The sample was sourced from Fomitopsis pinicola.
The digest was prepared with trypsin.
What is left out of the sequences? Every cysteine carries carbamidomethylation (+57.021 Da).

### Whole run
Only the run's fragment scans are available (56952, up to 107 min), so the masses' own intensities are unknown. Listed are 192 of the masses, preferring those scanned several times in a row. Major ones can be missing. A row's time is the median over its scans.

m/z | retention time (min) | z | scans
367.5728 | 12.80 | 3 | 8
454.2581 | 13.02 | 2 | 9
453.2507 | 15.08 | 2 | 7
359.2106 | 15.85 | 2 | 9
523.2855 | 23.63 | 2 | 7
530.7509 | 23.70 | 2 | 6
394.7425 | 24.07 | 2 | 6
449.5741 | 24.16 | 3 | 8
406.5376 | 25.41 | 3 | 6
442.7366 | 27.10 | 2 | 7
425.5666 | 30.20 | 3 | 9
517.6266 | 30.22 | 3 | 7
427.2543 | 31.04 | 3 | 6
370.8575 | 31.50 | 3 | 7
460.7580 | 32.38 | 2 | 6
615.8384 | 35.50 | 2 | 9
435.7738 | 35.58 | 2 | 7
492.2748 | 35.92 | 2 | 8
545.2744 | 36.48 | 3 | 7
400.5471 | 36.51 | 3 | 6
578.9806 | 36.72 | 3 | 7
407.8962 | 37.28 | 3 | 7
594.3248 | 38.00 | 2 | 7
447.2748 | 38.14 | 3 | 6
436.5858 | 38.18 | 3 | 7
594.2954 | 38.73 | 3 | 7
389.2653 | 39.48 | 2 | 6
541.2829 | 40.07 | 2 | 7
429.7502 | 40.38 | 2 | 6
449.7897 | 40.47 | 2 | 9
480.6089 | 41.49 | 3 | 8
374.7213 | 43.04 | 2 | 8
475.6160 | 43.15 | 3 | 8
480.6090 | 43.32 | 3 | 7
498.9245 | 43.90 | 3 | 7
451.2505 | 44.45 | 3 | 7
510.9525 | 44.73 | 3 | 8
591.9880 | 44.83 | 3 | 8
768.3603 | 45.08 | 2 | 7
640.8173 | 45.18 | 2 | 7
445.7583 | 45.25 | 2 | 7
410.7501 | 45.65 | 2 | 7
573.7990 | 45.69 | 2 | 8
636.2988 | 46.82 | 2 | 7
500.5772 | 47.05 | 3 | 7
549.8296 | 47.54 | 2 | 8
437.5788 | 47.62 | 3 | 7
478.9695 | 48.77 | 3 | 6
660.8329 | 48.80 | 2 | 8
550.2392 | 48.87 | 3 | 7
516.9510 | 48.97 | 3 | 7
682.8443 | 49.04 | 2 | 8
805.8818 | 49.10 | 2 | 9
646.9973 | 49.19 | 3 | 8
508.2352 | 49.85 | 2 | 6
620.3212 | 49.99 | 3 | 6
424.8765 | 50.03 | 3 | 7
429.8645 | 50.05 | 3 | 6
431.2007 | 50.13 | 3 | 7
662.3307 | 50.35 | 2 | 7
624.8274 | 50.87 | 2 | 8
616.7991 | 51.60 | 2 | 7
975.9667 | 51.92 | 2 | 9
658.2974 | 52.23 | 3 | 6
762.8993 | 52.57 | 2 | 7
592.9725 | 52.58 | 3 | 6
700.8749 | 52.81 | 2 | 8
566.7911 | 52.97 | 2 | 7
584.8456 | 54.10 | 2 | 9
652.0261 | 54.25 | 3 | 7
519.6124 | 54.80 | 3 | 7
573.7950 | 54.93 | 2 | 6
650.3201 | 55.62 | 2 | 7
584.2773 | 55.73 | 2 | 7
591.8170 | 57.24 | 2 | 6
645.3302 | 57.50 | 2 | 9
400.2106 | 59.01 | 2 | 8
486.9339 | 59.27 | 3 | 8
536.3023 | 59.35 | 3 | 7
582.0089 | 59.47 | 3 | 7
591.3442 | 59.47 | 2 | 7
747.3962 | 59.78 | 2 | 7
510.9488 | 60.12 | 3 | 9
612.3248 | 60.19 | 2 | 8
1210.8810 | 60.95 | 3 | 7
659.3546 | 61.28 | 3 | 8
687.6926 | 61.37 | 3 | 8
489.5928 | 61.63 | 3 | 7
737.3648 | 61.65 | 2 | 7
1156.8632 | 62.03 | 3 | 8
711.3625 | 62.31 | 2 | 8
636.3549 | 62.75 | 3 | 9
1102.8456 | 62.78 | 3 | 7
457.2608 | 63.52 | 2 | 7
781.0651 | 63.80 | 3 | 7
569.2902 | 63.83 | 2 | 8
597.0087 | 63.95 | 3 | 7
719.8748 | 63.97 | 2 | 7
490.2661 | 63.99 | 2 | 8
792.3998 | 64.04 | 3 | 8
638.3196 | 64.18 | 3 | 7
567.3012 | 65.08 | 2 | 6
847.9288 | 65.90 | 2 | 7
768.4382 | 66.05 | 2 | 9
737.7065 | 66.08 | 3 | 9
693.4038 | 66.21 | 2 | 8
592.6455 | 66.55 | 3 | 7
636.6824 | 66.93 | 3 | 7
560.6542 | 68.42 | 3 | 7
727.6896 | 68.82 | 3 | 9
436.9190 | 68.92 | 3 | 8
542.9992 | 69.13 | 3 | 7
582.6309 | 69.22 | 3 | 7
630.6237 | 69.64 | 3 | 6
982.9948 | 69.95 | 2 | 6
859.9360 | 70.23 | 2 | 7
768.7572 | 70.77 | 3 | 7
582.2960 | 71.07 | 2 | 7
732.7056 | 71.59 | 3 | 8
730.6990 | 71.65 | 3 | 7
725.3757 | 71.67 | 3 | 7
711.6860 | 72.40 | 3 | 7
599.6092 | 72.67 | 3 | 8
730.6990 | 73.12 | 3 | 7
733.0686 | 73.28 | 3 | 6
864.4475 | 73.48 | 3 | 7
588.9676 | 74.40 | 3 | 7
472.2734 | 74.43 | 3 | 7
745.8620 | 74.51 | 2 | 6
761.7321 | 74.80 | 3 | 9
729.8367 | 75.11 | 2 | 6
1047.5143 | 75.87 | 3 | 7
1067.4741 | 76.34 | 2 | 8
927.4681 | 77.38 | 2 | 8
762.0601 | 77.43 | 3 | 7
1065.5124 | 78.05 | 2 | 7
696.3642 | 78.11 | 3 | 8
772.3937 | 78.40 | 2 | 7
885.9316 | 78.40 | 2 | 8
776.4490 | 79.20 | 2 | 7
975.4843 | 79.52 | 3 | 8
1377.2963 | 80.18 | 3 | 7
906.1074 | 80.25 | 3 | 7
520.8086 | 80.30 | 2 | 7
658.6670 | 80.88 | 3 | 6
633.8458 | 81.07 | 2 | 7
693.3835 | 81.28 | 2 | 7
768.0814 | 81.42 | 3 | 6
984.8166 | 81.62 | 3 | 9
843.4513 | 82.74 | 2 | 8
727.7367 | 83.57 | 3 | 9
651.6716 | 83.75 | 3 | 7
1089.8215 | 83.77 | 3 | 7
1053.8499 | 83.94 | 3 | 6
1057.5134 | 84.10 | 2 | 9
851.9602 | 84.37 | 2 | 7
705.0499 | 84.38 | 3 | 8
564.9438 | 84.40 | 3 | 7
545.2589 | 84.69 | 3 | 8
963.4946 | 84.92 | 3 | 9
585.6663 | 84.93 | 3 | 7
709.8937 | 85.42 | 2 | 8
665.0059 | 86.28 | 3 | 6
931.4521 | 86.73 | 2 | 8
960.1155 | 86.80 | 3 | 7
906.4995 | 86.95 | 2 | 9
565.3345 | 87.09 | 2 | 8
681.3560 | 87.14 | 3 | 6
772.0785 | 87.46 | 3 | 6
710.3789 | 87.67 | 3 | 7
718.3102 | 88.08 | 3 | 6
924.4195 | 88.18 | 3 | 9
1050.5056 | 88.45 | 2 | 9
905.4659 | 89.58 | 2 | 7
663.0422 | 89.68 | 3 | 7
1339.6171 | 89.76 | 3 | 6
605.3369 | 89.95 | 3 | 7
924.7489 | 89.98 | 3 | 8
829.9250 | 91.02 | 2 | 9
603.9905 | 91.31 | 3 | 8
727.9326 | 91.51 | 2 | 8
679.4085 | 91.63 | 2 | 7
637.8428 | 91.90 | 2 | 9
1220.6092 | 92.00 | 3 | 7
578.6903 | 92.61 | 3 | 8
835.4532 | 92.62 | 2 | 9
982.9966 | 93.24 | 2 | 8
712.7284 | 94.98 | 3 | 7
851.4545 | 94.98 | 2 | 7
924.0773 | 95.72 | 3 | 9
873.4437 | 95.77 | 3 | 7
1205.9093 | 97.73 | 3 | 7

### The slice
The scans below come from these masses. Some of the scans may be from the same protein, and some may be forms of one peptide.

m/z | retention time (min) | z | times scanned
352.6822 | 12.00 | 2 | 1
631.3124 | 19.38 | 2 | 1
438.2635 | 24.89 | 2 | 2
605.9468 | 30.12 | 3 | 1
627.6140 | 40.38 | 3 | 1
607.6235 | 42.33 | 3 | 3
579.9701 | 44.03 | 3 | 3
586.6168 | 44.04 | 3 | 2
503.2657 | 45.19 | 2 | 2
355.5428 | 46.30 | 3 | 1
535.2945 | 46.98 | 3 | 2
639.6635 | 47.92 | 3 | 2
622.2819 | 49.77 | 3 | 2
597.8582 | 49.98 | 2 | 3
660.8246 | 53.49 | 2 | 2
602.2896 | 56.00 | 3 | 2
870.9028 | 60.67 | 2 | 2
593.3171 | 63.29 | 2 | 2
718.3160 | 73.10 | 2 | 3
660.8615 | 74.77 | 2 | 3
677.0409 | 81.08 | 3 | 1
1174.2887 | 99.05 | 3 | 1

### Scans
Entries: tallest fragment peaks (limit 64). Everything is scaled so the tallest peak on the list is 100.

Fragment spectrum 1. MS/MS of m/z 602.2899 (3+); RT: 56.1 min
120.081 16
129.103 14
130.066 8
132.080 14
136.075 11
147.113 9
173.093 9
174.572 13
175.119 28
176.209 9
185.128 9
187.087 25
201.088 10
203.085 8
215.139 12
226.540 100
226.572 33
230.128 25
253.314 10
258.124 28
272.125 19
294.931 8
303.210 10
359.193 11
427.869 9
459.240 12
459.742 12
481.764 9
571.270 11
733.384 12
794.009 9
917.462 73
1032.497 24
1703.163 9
Matched peaks: 175.119 y1+ +R | 303.210 y2+ +K | 733.384 y6+ | 917.462 y8+ +PS | 459.240 y8++ | 1032.497 y9+ +D | 258.124 b2+ +AW | 230.128 a2+ | 272.125 internal AEA | 459.742 y8++ isotope
Call: AWAEAMLDPSVSDEKR
ID confidence: 90%
From: Carnitine O-acetyltransferase, mitochondrial (FOMPIDRAFT_1025351, S8DZF3, Fomitopsis schrenkii)

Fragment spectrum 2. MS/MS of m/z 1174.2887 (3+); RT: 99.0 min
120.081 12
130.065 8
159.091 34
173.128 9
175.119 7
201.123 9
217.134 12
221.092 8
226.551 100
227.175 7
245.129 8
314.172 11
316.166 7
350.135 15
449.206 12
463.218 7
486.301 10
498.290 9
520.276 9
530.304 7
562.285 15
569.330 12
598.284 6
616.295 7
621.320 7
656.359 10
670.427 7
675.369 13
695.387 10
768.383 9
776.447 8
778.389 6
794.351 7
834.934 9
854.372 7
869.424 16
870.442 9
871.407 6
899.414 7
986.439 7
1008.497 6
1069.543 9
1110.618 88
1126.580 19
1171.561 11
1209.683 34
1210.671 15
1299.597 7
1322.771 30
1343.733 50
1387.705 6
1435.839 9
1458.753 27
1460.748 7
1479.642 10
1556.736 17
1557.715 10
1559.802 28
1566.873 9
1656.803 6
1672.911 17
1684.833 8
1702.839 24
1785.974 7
Matched peaks: 175.119 y1+ +R | 486.301 y4+ +PIT | 670.427 y6+ +IA | 1110.618 y10+ | 1209.683 y11+ +V | 1322.771 y12+ +I | 1435.839 y13+ +I | 1566.873 y14+ +M | 314.172 b3+ +EAL | 498.290 b5+ +LA | 569.330 b6+ +A | 656.359 b7+ +S | 1008.497 b11-NH3+ | 316.166 internal AMI
Call: EALLAASPSNAASLEEIESAMIIVPLDDIAPITR
ID confidence: 90%
From: Carnitine O-acetyltransferase, mitochondrial (FOMPIDRAFT_1025351, S8DZF3, Fomitopsis schrenkii)

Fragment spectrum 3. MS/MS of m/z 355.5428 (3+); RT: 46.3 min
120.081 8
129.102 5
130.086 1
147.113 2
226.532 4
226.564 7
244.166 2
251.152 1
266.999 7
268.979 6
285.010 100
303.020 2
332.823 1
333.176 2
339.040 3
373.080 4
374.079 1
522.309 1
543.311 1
Matched peaks: 147.113 y1+ +K | 333.176 y3+ +AD | 543.311 y5+ +PL | 522.309 b4+ | 129.102 y1-H2O+ | 130.086 y1-NH3+ | 120.081 immonium F
Call: FFKVPLADK
ID confidence: 90%
From: Carnitine O-acetyltransferase, mitochondrial (FOMPIDRAFT_1025351, S8DZF3, Fomitopsis schrenkii)

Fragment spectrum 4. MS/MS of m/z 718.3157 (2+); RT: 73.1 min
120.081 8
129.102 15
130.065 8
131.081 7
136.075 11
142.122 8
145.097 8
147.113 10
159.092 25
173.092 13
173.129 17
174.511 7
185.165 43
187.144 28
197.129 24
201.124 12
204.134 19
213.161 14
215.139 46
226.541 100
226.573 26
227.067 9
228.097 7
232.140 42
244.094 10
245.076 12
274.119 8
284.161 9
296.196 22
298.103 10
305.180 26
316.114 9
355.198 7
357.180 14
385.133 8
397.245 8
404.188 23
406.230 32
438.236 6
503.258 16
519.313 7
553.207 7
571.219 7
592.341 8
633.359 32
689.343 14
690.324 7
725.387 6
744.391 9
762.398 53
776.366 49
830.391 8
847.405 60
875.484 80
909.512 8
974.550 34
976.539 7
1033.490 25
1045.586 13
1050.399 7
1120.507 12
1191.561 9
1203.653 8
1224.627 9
Matched peaks: 232.140 y2+ +GR | 404.188 y4+ +GD | 503.258 y5+ +V | 689.343 y6+ +W | 776.366 y7+ +S | 847.405 y8+ +A | 1033.490 y9+ +W | 1120.507 y10+ +S | 1191.561 y11+ +A | 245.076 b2+ +ED | 316.114 b3+ +A | 830.391 y8-NH3+ | 227.067 b2-H2O+ | 298.103 b3-H2O+ | 385.133 b4-H2O+ | 571.219 b5-H2O+ | 159.092 immonium W
Call: EDASWASWVGDGR
ID confidence: 99%
From: Carnitine O-acetyltransferase, mitochondrial (FOMPIDRAFT_1025351, S8DZF3, Fomitopsis schrenkii)

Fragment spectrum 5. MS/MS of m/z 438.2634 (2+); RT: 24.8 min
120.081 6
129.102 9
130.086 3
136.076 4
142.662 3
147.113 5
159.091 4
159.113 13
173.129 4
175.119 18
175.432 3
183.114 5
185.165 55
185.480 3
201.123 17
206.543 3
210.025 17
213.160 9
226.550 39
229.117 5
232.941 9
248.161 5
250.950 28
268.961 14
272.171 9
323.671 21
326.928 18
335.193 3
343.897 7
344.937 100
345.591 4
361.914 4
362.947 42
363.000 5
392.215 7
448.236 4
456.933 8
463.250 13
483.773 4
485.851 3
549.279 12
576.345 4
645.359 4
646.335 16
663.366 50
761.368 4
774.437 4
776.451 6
Matched peaks: 147.113 y1+ +K | 248.161 y2+ +T | 335.193 y3+ +S | 392.215 y4+ +G | 463.250 y5+ +A | 663.366 y7+ +SL | 776.451 y8+ +I | 213.160 b2+ +VI | 129.102 y1-H2O+ | 130.086 y1-NH3+ | 645.359 y7-H2O+ | 646.335 y7-NH3+ | 323.671 y7-NH3++ | 185.165 a2+
Call: VISLAGSTK
ID confidence: 99%
From: Carnitine O-acetyltransferase, mitochondrial (FOMPIDRAFT_1025351, S8DZF3, Fomitopsis schrenkii)

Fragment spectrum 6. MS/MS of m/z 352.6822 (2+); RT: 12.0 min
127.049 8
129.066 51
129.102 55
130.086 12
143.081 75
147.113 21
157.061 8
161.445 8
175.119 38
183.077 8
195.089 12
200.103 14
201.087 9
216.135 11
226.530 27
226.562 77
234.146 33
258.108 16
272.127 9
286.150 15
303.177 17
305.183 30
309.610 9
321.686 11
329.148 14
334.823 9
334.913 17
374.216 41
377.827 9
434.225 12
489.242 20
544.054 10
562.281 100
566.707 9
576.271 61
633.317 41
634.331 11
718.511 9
Matched peaks: 147.113 y1+ +K | 234.146 y2+ +S | 305.183 y3+ +A | 434.225 y4+ +E | 562.281 y6+ +GA | 633.317 y7+ +A | 143.081 b2+ +AA | 200.103 b3+ +G | 129.102 y1-H2O+ | 130.086 y1-NH3+ | 216.135 y2-H2O+ | 258.108 internal GAE | 272.127 internal AEA | 329.148 internal AGAE
Call: AAGAEASK
ID confidence: 99%
From: Carnitine O-acetyltransferase, mitochondrial (FOMPIDRAFT_1025351, S8DZF3, Fomitopsis schrenkii)

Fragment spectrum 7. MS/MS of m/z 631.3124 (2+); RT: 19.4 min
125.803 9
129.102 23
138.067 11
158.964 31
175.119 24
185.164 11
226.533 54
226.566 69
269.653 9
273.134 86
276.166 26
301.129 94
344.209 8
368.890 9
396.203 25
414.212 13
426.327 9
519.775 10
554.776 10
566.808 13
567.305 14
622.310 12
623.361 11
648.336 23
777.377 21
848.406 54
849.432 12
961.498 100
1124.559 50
Matched peaks: 175.119 y1+ +R | 276.166 y2+ +T | 648.336 y6+ | 777.377 y7+ +E | 848.406 y8+ +A | 961.498 y9+ +L | 1124.559 y10+ +Y | 301.129 b2+ +HY | 414.212 b3+ +L | 396.203 b3-H2O+ | 273.134 a2+ | 622.310 precursor-H2O++
Call: HYLAEAATETR
ID confidence: 99%
From: Carnitine O-acetyltransferase, mitochondrial (FOMPIDRAFT_1025351, S8DZF3, Fomitopsis schrenkii)

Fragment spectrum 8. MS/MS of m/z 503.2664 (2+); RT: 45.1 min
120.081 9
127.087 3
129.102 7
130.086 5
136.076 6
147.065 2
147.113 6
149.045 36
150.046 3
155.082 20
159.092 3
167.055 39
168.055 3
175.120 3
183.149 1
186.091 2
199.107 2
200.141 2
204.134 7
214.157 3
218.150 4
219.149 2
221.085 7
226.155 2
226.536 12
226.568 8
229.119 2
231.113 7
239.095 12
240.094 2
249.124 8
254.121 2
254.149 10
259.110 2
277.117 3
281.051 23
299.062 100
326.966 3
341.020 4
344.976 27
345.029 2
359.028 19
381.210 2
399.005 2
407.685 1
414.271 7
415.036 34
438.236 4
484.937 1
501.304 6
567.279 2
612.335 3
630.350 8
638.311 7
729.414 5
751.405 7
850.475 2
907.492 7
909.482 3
Matched peaks: 147.113 y1+ +K | 204.134 y2+ +G | 414.271 y4+ +PL | 501.304 y5+ +S | 630.350 y6+ +E | 729.414 y7+ +V | 277.117 b2+ +EF | 129.102 y1-H2O+ | 130.086 y1-NH3+ | 612.335 y6-H2O+ | 259.110 b2-H2O+ | 249.124 a2+ | 120.081 immonium F
Call: EFVESPLGK
ID confidence: 90%
From: Carnitine O-acetyltransferase, mitochondrial (FOMPIDRAFT_1025351, S8DZF3, Fomitopsis schrenkii)

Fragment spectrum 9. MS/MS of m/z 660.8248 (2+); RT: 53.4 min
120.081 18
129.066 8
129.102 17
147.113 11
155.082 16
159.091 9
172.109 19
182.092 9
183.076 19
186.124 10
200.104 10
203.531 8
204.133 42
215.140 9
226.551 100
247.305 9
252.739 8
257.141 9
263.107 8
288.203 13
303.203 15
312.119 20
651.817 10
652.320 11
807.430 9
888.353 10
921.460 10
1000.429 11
Matched peaks: 147.113 y1+ +K | 204.133 y2+ +G | 303.203 y3+ +V | 807.430 y7+ | 921.460 y8+ +N | 200.104 b2+ +QA | 129.102 y1-H2O+ | 186.124 y2-H2O+ | 182.092 b2-H2O+ | 183.076 b2-NH3+ | 312.119 b3-NH3+ | 888.353 b8-NH3+ | 1000.429 b9-H2O+ | 172.109 a2+ | 651.817 precursor-H2O++ | 652.320 precursor-NH3++ | 120.081 immonium F
Call: QAEANFDELVGK
ID confidence: 99%
From: Carnitine O-acetyltransferase, mitochondrial (FOMPIDRAFT_1025351, S8DZF3, Fomitopsis schrenkii)

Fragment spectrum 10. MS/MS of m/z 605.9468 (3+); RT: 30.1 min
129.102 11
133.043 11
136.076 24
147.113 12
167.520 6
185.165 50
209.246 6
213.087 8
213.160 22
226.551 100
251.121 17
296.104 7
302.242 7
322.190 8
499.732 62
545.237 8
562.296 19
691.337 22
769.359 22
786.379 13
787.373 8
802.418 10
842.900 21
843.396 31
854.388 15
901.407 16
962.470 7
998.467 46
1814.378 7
Matched peaks: 562.296 y5+ | 691.337 y6+ +E | 854.388 y7+ +Y | 769.359 y13++ | 842.900 y14++ +F | 802.418 b7+ | 251.121 a2+ | 133.043 immonium C(cam) | 136.076 immonium Y | 843.396 y14++ isotope
Call: MFNRPGVCYESAQTR
ID confidence: 90%
From: Carnitine O-acetyltransferase, mitochondrial (FOMPIDRAFT_1025351, S8DZF3, Fomitopsis schrenkii)

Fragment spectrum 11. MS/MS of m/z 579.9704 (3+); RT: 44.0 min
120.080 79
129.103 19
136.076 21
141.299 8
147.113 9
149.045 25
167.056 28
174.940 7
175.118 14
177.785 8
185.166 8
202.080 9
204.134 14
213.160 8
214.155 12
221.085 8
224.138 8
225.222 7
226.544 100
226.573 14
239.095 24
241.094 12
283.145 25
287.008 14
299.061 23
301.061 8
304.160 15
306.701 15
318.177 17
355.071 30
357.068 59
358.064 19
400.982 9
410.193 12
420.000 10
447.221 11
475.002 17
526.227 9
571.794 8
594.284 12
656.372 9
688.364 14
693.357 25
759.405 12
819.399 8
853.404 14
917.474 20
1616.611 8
Matched peaks: 147.113 y1+ +K | 204.134 y2+ +G | 318.177 y3+ +N | 447.221 y4+ +E | 594.284 y5+ +F | 693.357 y6+ +V | 410.193 b6++ | 129.103 y1-H2O+ | 283.145 a2+ | 120.080 immonium F | 136.076 immonium Y
Call: FYDKHQLIVFENGK
ID confidence: 99%
From: Carnitine O-acetyltransferase, mitochondrial (FOMPIDRAFT_1025351, S8DZF3, Fomitopsis schrenkii)

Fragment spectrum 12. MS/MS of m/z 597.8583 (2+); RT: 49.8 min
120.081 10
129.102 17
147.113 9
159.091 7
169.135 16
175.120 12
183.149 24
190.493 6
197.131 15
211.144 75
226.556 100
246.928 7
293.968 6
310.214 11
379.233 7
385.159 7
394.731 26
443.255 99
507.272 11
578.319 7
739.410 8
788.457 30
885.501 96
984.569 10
Matched peaks: 147.113 y1+ +K | 507.272 y5+ | 578.319 y6+ +A | 788.457 y8+ +PL | 394.731 y8++ | 885.501 y9+ +P | 443.255 y9++ | 984.569 y10+ +V | 211.144 b2+ +LP | 310.214 b3+ +V | 129.102 y1-H2O+ | 183.149 a2+ | 169.135 internal PV-CO | 197.131 internal PV | 379.233 internal PPLA
Call: LPVPPLASTTAK
ID confidence: 99%
From: Carnitine O-acetyltransferase, mitochondrial (FOMPIDRAFT_1025351, S8DZF3, Fomitopsis schrenkii)

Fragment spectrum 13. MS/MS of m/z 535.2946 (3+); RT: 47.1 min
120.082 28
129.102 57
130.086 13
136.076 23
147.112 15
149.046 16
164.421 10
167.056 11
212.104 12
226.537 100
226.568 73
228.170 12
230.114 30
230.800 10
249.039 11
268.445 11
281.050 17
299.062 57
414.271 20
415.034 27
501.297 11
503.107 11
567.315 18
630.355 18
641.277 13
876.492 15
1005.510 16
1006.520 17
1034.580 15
Relative to scan 8, the neutral mass is about 598.34 Da heavier. The peaks in common include that scan's y1+, y4+, y5+ and y6+.
Matched peaks: 147.112 y1+ +K | 414.271 y4+ +PLG | 501.297 y5+ +S | 630.355 y6+ +E | 876.492 y8+ +FV | 1005.510 y9+ +E | 567.315 y10++ +K | 230.114 b2+ +TQ | 129.102 y1-H2O+ | 130.086 y1-NH3+ | 212.104 b2-H2O+ | 120.082 immonium F | 1006.520 y9+ isotope
Call: TQAAVKEFVESPLGK
ID confidence: 99%
From: Carnitine O-acetyltransferase, mitochondrial (FOMPIDRAFT_1025351, S8DZF3, Fomitopsis schrenkii)

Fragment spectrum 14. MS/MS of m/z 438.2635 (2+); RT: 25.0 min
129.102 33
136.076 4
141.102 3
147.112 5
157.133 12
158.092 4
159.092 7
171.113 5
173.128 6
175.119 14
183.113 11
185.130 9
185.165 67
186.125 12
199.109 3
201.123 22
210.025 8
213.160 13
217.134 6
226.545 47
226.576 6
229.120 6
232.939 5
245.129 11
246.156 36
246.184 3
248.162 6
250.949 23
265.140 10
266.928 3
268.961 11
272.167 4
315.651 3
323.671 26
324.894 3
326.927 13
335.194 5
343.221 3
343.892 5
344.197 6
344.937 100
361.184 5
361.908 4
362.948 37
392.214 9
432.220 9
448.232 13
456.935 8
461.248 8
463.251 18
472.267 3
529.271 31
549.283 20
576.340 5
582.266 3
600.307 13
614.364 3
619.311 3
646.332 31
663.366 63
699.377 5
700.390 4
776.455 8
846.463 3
The same precursor as scan 5 and at about the same time. Recurring here: that scan's b2+, y1+, y2+, y3+, y4+, y5+, y7+ and y8+.
Matched peaks: 147.112 y1+ +K | 248.162 y2+ +T | 335.194 y3+ +S | 392.214 y4+ +G | 463.251 y5+ +A | 576.340 y6+ +L | 663.366 y7+ +S | 776.455 y8+ +I | 213.160 b2+ +VI | 129.102 y1-H2O+ | 646.332 y7-NH3+ | 323.671 y7-NH3++ | 185.165 a2+
Call: VISLAGSTK
ID confidence: 99%
From: Carnitine O-acetyltransferase, mitochondrial (FOMPIDRAFT_1025351, S8DZF3, Fomitopsis schrenkii)
Another precursor seems to contribute: IAGKPFVAPADAR (3+, m/z 438.25): 175.119 y1+ | 185.130 b2+ | 246.156 y2+ | 361.184 y3+ | 432.220 y4+ | 529.271 y5+ | 614.364 b6+ | 699.377 y7+

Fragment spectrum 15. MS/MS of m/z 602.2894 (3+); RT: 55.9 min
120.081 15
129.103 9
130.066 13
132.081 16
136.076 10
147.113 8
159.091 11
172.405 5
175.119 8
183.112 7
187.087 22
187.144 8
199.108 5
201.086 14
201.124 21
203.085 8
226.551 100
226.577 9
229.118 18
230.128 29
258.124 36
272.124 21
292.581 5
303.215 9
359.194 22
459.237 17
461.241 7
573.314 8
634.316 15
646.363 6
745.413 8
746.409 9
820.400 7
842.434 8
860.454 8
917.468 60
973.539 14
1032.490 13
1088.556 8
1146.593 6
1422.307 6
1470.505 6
The same precursor as scan 1 and at about the same time. The peaks in common include that scan's b2+, y1+, y2+, y8+, y8++ and y9+.
Matched peaks: 175.119 y1+ +R | 303.215 y2+ +K | 634.316 y5+ +SDE | 917.468 y8+ +PSV | 459.237 y8++ | 1032.490 y9+ +D | 258.124 b2+ +AW | 230.128 a2+ | 272.124 internal AEA | 159.091 immonium W
Call: AWAEAMLDPSVSDEKR
ID confidence: 90%
From: Carnitine O-acetyltransferase, mitochondrial (FOMPIDRAFT_1025351, S8DZF3, Fomitopsis schrenkii)

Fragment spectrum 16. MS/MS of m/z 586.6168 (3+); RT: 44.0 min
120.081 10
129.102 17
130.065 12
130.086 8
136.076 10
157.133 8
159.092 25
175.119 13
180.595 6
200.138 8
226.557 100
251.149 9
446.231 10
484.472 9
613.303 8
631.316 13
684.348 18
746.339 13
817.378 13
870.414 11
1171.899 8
Matched peaks: 175.119 y1+ +R | 446.231 y4+ +GVD | 631.316 y6+ +GQ | 746.339 y7+ +D | 817.378 y8+ +A | 251.149 b2+ +HL | 613.303 b5+ +QYA | 684.348 b6+ +A | 870.414 b7+ +W | 136.076 immonium Y | 159.092 immonium W
Call: HLQYAAWAADGQGVDR
ID confidence: 99%
From: Carnitine O-acetyltransferase, mitochondrial (FOMPIDRAFT_1025351, S8DZF3, Fomitopsis schrenkii)

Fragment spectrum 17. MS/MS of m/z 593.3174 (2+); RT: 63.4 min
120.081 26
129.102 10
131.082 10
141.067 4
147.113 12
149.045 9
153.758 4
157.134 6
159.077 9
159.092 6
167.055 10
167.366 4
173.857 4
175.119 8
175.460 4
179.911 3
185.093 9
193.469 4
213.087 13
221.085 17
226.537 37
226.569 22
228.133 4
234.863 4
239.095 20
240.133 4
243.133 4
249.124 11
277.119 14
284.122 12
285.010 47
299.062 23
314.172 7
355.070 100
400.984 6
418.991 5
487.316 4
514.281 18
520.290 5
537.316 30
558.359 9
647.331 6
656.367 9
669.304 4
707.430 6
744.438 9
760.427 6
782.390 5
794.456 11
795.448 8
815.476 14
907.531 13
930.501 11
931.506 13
Matched peaks: 147.113 y1+ +K | 558.359 y5+ | 744.438 y6+ +W | 815.476 y7+ +A | 930.501 y8+ +D | 514.281 y9++ +P | 159.077 b2+ +AS | 129.102 y1-H2O+ | 141.067 b2-H2O+ | 131.082 a2+ | 228.133 a3+ | 159.092 immonium W
Call: ASPDAWAQLVK
ID confidence: 99%
From: Carnitine O-acetyltransferase, mitochondrial (FOMPIDRAFT_1025351, S8DZF3, Fomitopsis schrenkii)

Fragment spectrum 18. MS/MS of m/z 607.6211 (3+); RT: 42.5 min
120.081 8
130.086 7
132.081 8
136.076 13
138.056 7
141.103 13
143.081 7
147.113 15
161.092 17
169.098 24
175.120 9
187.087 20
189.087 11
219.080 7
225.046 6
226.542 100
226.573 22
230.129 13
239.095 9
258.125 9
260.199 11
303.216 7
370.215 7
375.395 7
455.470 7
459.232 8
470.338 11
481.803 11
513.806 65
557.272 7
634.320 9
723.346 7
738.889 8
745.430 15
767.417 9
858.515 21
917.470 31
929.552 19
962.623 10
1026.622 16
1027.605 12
Against scan 1, this peptide measures about 15.99 Da heavier. Shared peaks include that scan's b2+, y1+, y2+, y8+ and y8++.
Matched peaks: 175.120 y1+ +R | 303.216 y2+ +K | 634.320 y5+ +SDE | 917.470 y8+ +PSV | 459.232 y8++ | 258.125 b2+ +AW | 230.129 a2+
Call: AWAEAM[Oxidation]LDPSVSDEKR
ID confidence: 90%
From: Carnitine O-acetyltransferase, mitochondrial (FOMPIDRAFT_1025351, S8DZF3, Fomitopsis schrenkii)
Another precursor seems to contribute: STPALM[Oxidation]QPIIK (2+, m/z 607.84): 147.113 y1+ | 189.087 b2+ | 260.199 y2+ | 470.338 y4+ | 745.430 y6+ | 858.515 y7+ | 929.552 y8+

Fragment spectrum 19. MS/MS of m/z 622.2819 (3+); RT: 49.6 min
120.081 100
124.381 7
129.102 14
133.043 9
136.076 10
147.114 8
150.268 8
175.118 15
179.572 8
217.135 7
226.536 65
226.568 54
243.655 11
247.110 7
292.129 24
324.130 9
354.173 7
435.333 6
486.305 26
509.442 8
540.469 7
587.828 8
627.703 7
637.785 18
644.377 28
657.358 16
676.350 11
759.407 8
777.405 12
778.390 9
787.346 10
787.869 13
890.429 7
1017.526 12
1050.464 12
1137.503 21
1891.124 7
Matched peaks: 175.118 y1+ +R | 486.305 y4+ +PTL | 243.655 y4++ | 644.377 y6+ +GT | 759.407 y7+ +D | 890.429 y8+ +M | 1050.464 y9+ +C | 1137.503 y10+ +S | 637.785 y11++ +H | 787.346 y14++ +LGE | 292.129 b3+ +SGF | 324.130 internal GEH | 120.081 immonium F | 133.043 immonium C(cam)
Call: SGFLGEHSCMDGTPTLR
ID confidence: 99%
From: Carnitine O-acetyltransferase, mitochondrial (FOMPIDRAFT_1025351, S8DZF3, Fomitopsis schrenkii)

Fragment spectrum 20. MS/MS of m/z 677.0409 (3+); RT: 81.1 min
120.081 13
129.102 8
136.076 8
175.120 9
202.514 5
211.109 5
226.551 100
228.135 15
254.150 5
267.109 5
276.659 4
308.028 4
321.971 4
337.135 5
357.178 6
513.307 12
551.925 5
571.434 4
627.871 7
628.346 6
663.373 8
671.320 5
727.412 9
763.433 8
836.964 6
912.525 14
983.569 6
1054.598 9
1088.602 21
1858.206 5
Matched peaks: 175.120 y1+ +R | 513.307 y5+ | 628.346 y6+ +D | 727.412 y7+ +V | 912.525 y9+ +GK | 983.569 y10+ +A | 1054.598 y11+ +A | 627.871 y13++ +SL | 663.373 y14++ +A | 763.433 y16++ +SL | 836.964 y17++ +F | 228.135 b2+ +LN | 357.178 b3+ +E | 211.109 b2-NH3+ | 120.081 immonium F
Call: LNEFSLASLAAGKVDLGPAR
ID confidence: 99%
From: Carnitine O-acetyltransferase, mitochondrial (FOMPIDRAFT_1025351, S8DZF3, Fomitopsis schrenkii)

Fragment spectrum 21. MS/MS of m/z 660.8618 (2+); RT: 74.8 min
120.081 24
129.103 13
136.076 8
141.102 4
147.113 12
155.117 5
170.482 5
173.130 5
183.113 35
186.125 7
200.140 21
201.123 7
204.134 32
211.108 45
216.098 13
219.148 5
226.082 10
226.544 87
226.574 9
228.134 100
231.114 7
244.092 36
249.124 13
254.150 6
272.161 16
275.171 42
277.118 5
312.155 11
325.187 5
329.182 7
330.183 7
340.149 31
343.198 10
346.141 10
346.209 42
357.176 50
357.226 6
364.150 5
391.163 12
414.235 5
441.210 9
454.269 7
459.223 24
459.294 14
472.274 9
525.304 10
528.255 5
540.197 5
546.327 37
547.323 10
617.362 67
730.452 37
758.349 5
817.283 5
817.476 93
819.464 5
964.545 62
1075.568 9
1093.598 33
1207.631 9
Against scan 20, the neutral mass is about 708.39 Da lighter. Shared peaks include that scan's b2+ and b3+. Shifted by that mass: scan 20's y9+ to 204.134 (y2+ here), y10+ to 275.171 (y3+ here), y11+ to 346.209 (y4+ here).
Matched peaks: 147.113 y1+ +K | 204.134 y2+ +G | 275.171 y3+ +A | 346.209 y4+ +A | 459.294 y5+ +L | 546.327 y6+ +S | 617.362 y7+ +A | 730.452 y8+ +L | 817.476 y9+ +S | 964.545 y10+ +F | 1093.598 y11+ +E | 1207.631 y12+ +N | 228.134 b2+ +LN | 357.176 b3+ +E | 129.103 y1-H2O+ | 186.125 y2-H2O+ | 1075.568 y11-H2O+ | 211.108 b2-NH3+ | 340.149 b3-NH3+ | 200.140 a2+ | 329.182 a3+ | 173.130 internal SL-CO | 183.113 internal SL-H2O | 201.123 internal SL | 216.098 internal NE-CO | 226.082 internal NE-H2O | 244.092 internal NE | 249.124 internal EF-CO | 254.150 internal SLA-H2O | 272.161 internal SLA | 277.118 internal EF | 343.198 internal ASLA | 346.141 internal EFS-H2O | 364.150 internal EFS | 391.163 internal NEF | 120.081 immonium F
Call: LNEFSLASLAAGK
ID confidence: 99%
From: Carnitine O-acetyltransferase, mitochondrial (FOMPIDRAFT_1025351, S8DZF3, Fomitopsis schrenkii)

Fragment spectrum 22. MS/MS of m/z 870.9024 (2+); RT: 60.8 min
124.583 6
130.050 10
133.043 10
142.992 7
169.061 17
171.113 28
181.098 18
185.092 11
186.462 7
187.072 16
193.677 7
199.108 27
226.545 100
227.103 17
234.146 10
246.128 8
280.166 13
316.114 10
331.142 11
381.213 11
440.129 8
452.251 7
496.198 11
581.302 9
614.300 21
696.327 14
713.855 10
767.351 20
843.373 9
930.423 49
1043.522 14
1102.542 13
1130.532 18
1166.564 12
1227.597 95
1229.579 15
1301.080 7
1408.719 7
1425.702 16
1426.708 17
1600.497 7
Matched peaks: 234.146 y2+ +SK | 381.213 y3+ +F | 452.251 y4+ +A | 581.302 y5+ +E | 696.327 y6+ +D | 767.351 y7+ +A | 930.423 y8+ +Y | 1043.522 y9+ +I | 1130.532 y10+ +S | 1227.597 y11+ +P | 614.300 y11++ | 1425.702 y13+ +PT | 187.072 b2+ +EG | 316.114 b3+ +E | 169.061 b2-H2O+ | 496.198 b5-H2O+ | 171.113 internal PT-CO | 181.098 internal PT-H2O | 185.092 internal PS | 199.108 internal PT | 227.103 internal EP | 1426.708 y13+ isotope
Call: EGEPTPSIYADEAFSK
ID confidence: 99%
From: Carnitine O-acetyltransferase, mitochondrial (FOMPIDRAFT_1025351, S8DZF3, Fomitopsis schrenkii)

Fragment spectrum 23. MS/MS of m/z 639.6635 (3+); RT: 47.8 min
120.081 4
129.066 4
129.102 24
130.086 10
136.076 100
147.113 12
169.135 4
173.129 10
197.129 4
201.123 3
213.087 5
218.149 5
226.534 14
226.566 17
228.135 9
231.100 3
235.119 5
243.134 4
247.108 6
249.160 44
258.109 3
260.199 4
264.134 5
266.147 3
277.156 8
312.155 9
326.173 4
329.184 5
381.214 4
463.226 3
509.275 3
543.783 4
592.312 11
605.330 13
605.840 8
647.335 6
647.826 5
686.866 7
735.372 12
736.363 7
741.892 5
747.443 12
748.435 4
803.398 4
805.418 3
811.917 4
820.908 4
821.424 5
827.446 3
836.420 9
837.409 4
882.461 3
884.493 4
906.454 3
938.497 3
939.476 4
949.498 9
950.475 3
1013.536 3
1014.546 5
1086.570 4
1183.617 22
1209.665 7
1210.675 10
Matched peaks: 147.113 y1+ +K | 218.149 y2+ +A | 381.214 y3+ +Y | 509.275 y4+ +Q | 735.372 y6+ +PE | 836.420 y7+ +T | 949.498 y8+ +L | 1086.570 y9+ +H | 543.783 y9++ | 1183.617 y10+ +P | 592.312 y10++ | 820.908 y14++ | 277.156 b2+ +YL | 129.102 y1-H2O+ | 130.086 y1-NH3+ | 201.123 y2-NH3+ | 647.335 y11-H2O++ | 647.826 y11-NH3++ | 811.917 y14-H2O++ | 950.475 b8-H2O+ | 249.160 a2+ | 213.087 internal ET-H2O | 228.135 internal VQ | 231.100 internal ET | 235.119 internal PH | 243.134 internal LE | 258.109 internal EQ | 329.184 internal TVQ | 136.076 immonium Y
Call: YLETVQPHLTPEQYAK
ID confidence: 99%
From: Carnitine O-acetyltransferase, mitochondrial (FOMPIDRAFT_1025351, S8DZF3, Fomitopsis schrenkii)

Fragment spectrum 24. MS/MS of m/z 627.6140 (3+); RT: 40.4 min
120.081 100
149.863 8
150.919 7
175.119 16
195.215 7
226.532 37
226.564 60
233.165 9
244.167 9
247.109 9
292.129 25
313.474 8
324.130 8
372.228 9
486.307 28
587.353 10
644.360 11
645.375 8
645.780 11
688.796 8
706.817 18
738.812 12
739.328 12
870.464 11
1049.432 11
Relative to scan 19, the neutral mass is about 16.00 Da heavier. Recurring here: scan 19's b3+, y1+ and y4+. Moved by the same mass, divided by the ion's charge: that scan's y11++ to 645.780.
Matched peaks: 175.119 y1+ +R | 486.307 y4+ +PTL | 587.353 y5+ +T | 644.360 y6+ +G | 645.780 y11++ | 738.812 y13++ +GE | 292.129 b3+ +SGF | 372.228 y3-NH3+ | 1049.432 y9-NH3+ | 706.817 y13-CH4SO++ | 324.130 internal GEH | 120.081 immonium F
Call: SGFLGEHSCM[Oxidation]DGTPTLR
ID confidence: 90%
From: Carnitine O-acetyltransferase, mitochondrial (FOMPIDRAFT_1025351, S8DZF3, Fomitopsis schrenkii)

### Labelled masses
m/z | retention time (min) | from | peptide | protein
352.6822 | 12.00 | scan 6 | AAGAEASK | Carnitine O-acetyltransferase, mitochondrial (S8DZF3)
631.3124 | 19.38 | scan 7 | HYLAEAATETR | Carnitine O-acetyltransferase, mitochondrial (S8DZF3)
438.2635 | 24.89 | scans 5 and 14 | VISLAGSTK | Carnitine O-acetyltransferase, mitochondrial (S8DZF3)
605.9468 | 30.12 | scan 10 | MFNRPGVCYESAQTR | Carnitine O-acetyltransferase, mitochondrial (S8DZF3)
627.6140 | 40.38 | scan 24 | SGFLGEHSCM[Oxidation]DGTPTLR | Carnitine O-acetyltransferase, mitochondrial (S8DZF3)
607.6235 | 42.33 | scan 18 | AWAEAM[Oxidation]LDPSVSDEKR | Carnitine O-acetyltransferase, mitochondrial (S8DZF3)
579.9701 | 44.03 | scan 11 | FYDKHQLIVFENGK | Carnitine O-acetyltransferase, mitochondrial (S8DZF3)
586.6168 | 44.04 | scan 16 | HLQYAAWAADGQGVDR | Carnitine O-acetyltransferase, mitochondrial (S8DZF3)
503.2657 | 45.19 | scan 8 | EFVESPLGK | Carnitine O-acetyltransferase, mitochondrial (S8DZF3)
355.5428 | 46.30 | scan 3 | FFKVPLADK | Carnitine O-acetyltransferase, mitochondrial (S8DZF3)
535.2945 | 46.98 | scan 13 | TQAAVKEFVESPLGK | Carnitine O-acetyltransferase, mitochondrial (S8DZF3)
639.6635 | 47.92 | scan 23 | YLETVQPHLTPEQYAK | Carnitine O-acetyltransferase, mitochondrial (S8DZF3)
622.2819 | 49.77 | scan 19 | SGFLGEHSCMDGTPTLR | Carnitine O-acetyltransferase, mitochondrial (S8DZF3)
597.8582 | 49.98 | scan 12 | LPVPPLASTTAK | Carnitine O-acetyltransferase, mitochondrial (S8DZF3)
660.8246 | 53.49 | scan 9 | QAEANFDELVGK | Carnitine O-acetyltransferase, mitochondrial (S8DZF3)
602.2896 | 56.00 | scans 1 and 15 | AWAEAMLDPSVSDEKR | Carnitine O-acetyltransferase, mitochondrial (S8DZF3)
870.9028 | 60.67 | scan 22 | EGEPTPSIYADEAFSK | Carnitine O-acetyltransferase, mitochondrial (S8DZF3)
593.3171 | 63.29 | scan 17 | ASPDAWAQLVK | Carnitine O-acetyltransferase, mitochondrial (S8DZF3)
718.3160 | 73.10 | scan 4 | EDASWASWVGDGR | Carnitine O-acetyltransferase, mitochondrial (S8DZF3)
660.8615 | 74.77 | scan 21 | LNEFSLASLAAGK | Carnitine O-acetyltransferase, mitochondrial (S8DZF3)
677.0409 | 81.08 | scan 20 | LNEFSLASLAAGKVDLGPAR | Carnitine O-acetyltransferase, mitochondrial (S8DZF3)
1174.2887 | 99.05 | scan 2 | EALLAASPSNAASLEEIESAMIIVPLDDIAPITR | Carnitine O-acetyltransferase, mitochondrial (S8DZF3)

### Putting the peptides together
- Scans 1, 2, 3, 4, 5, 6, 7, 8, 9, 10, 11, 12, 13, 14, 15, 16, 17, 18, 19, 20, 21, 22, 23 and 24: 20 peptides of Carnitine O-acetyltransferase, mitochondrial (FOMPIDRAFT_1025351, S8DZF3, Fomitopsis schrenkii). These scans cover residues 40-82, 210-218, 235-243, 263-309, 312-362, 387-398, 419-429, 436-450, 469-484, 495-510, 521-536, 592-602 and 608-615 of its 623 residues.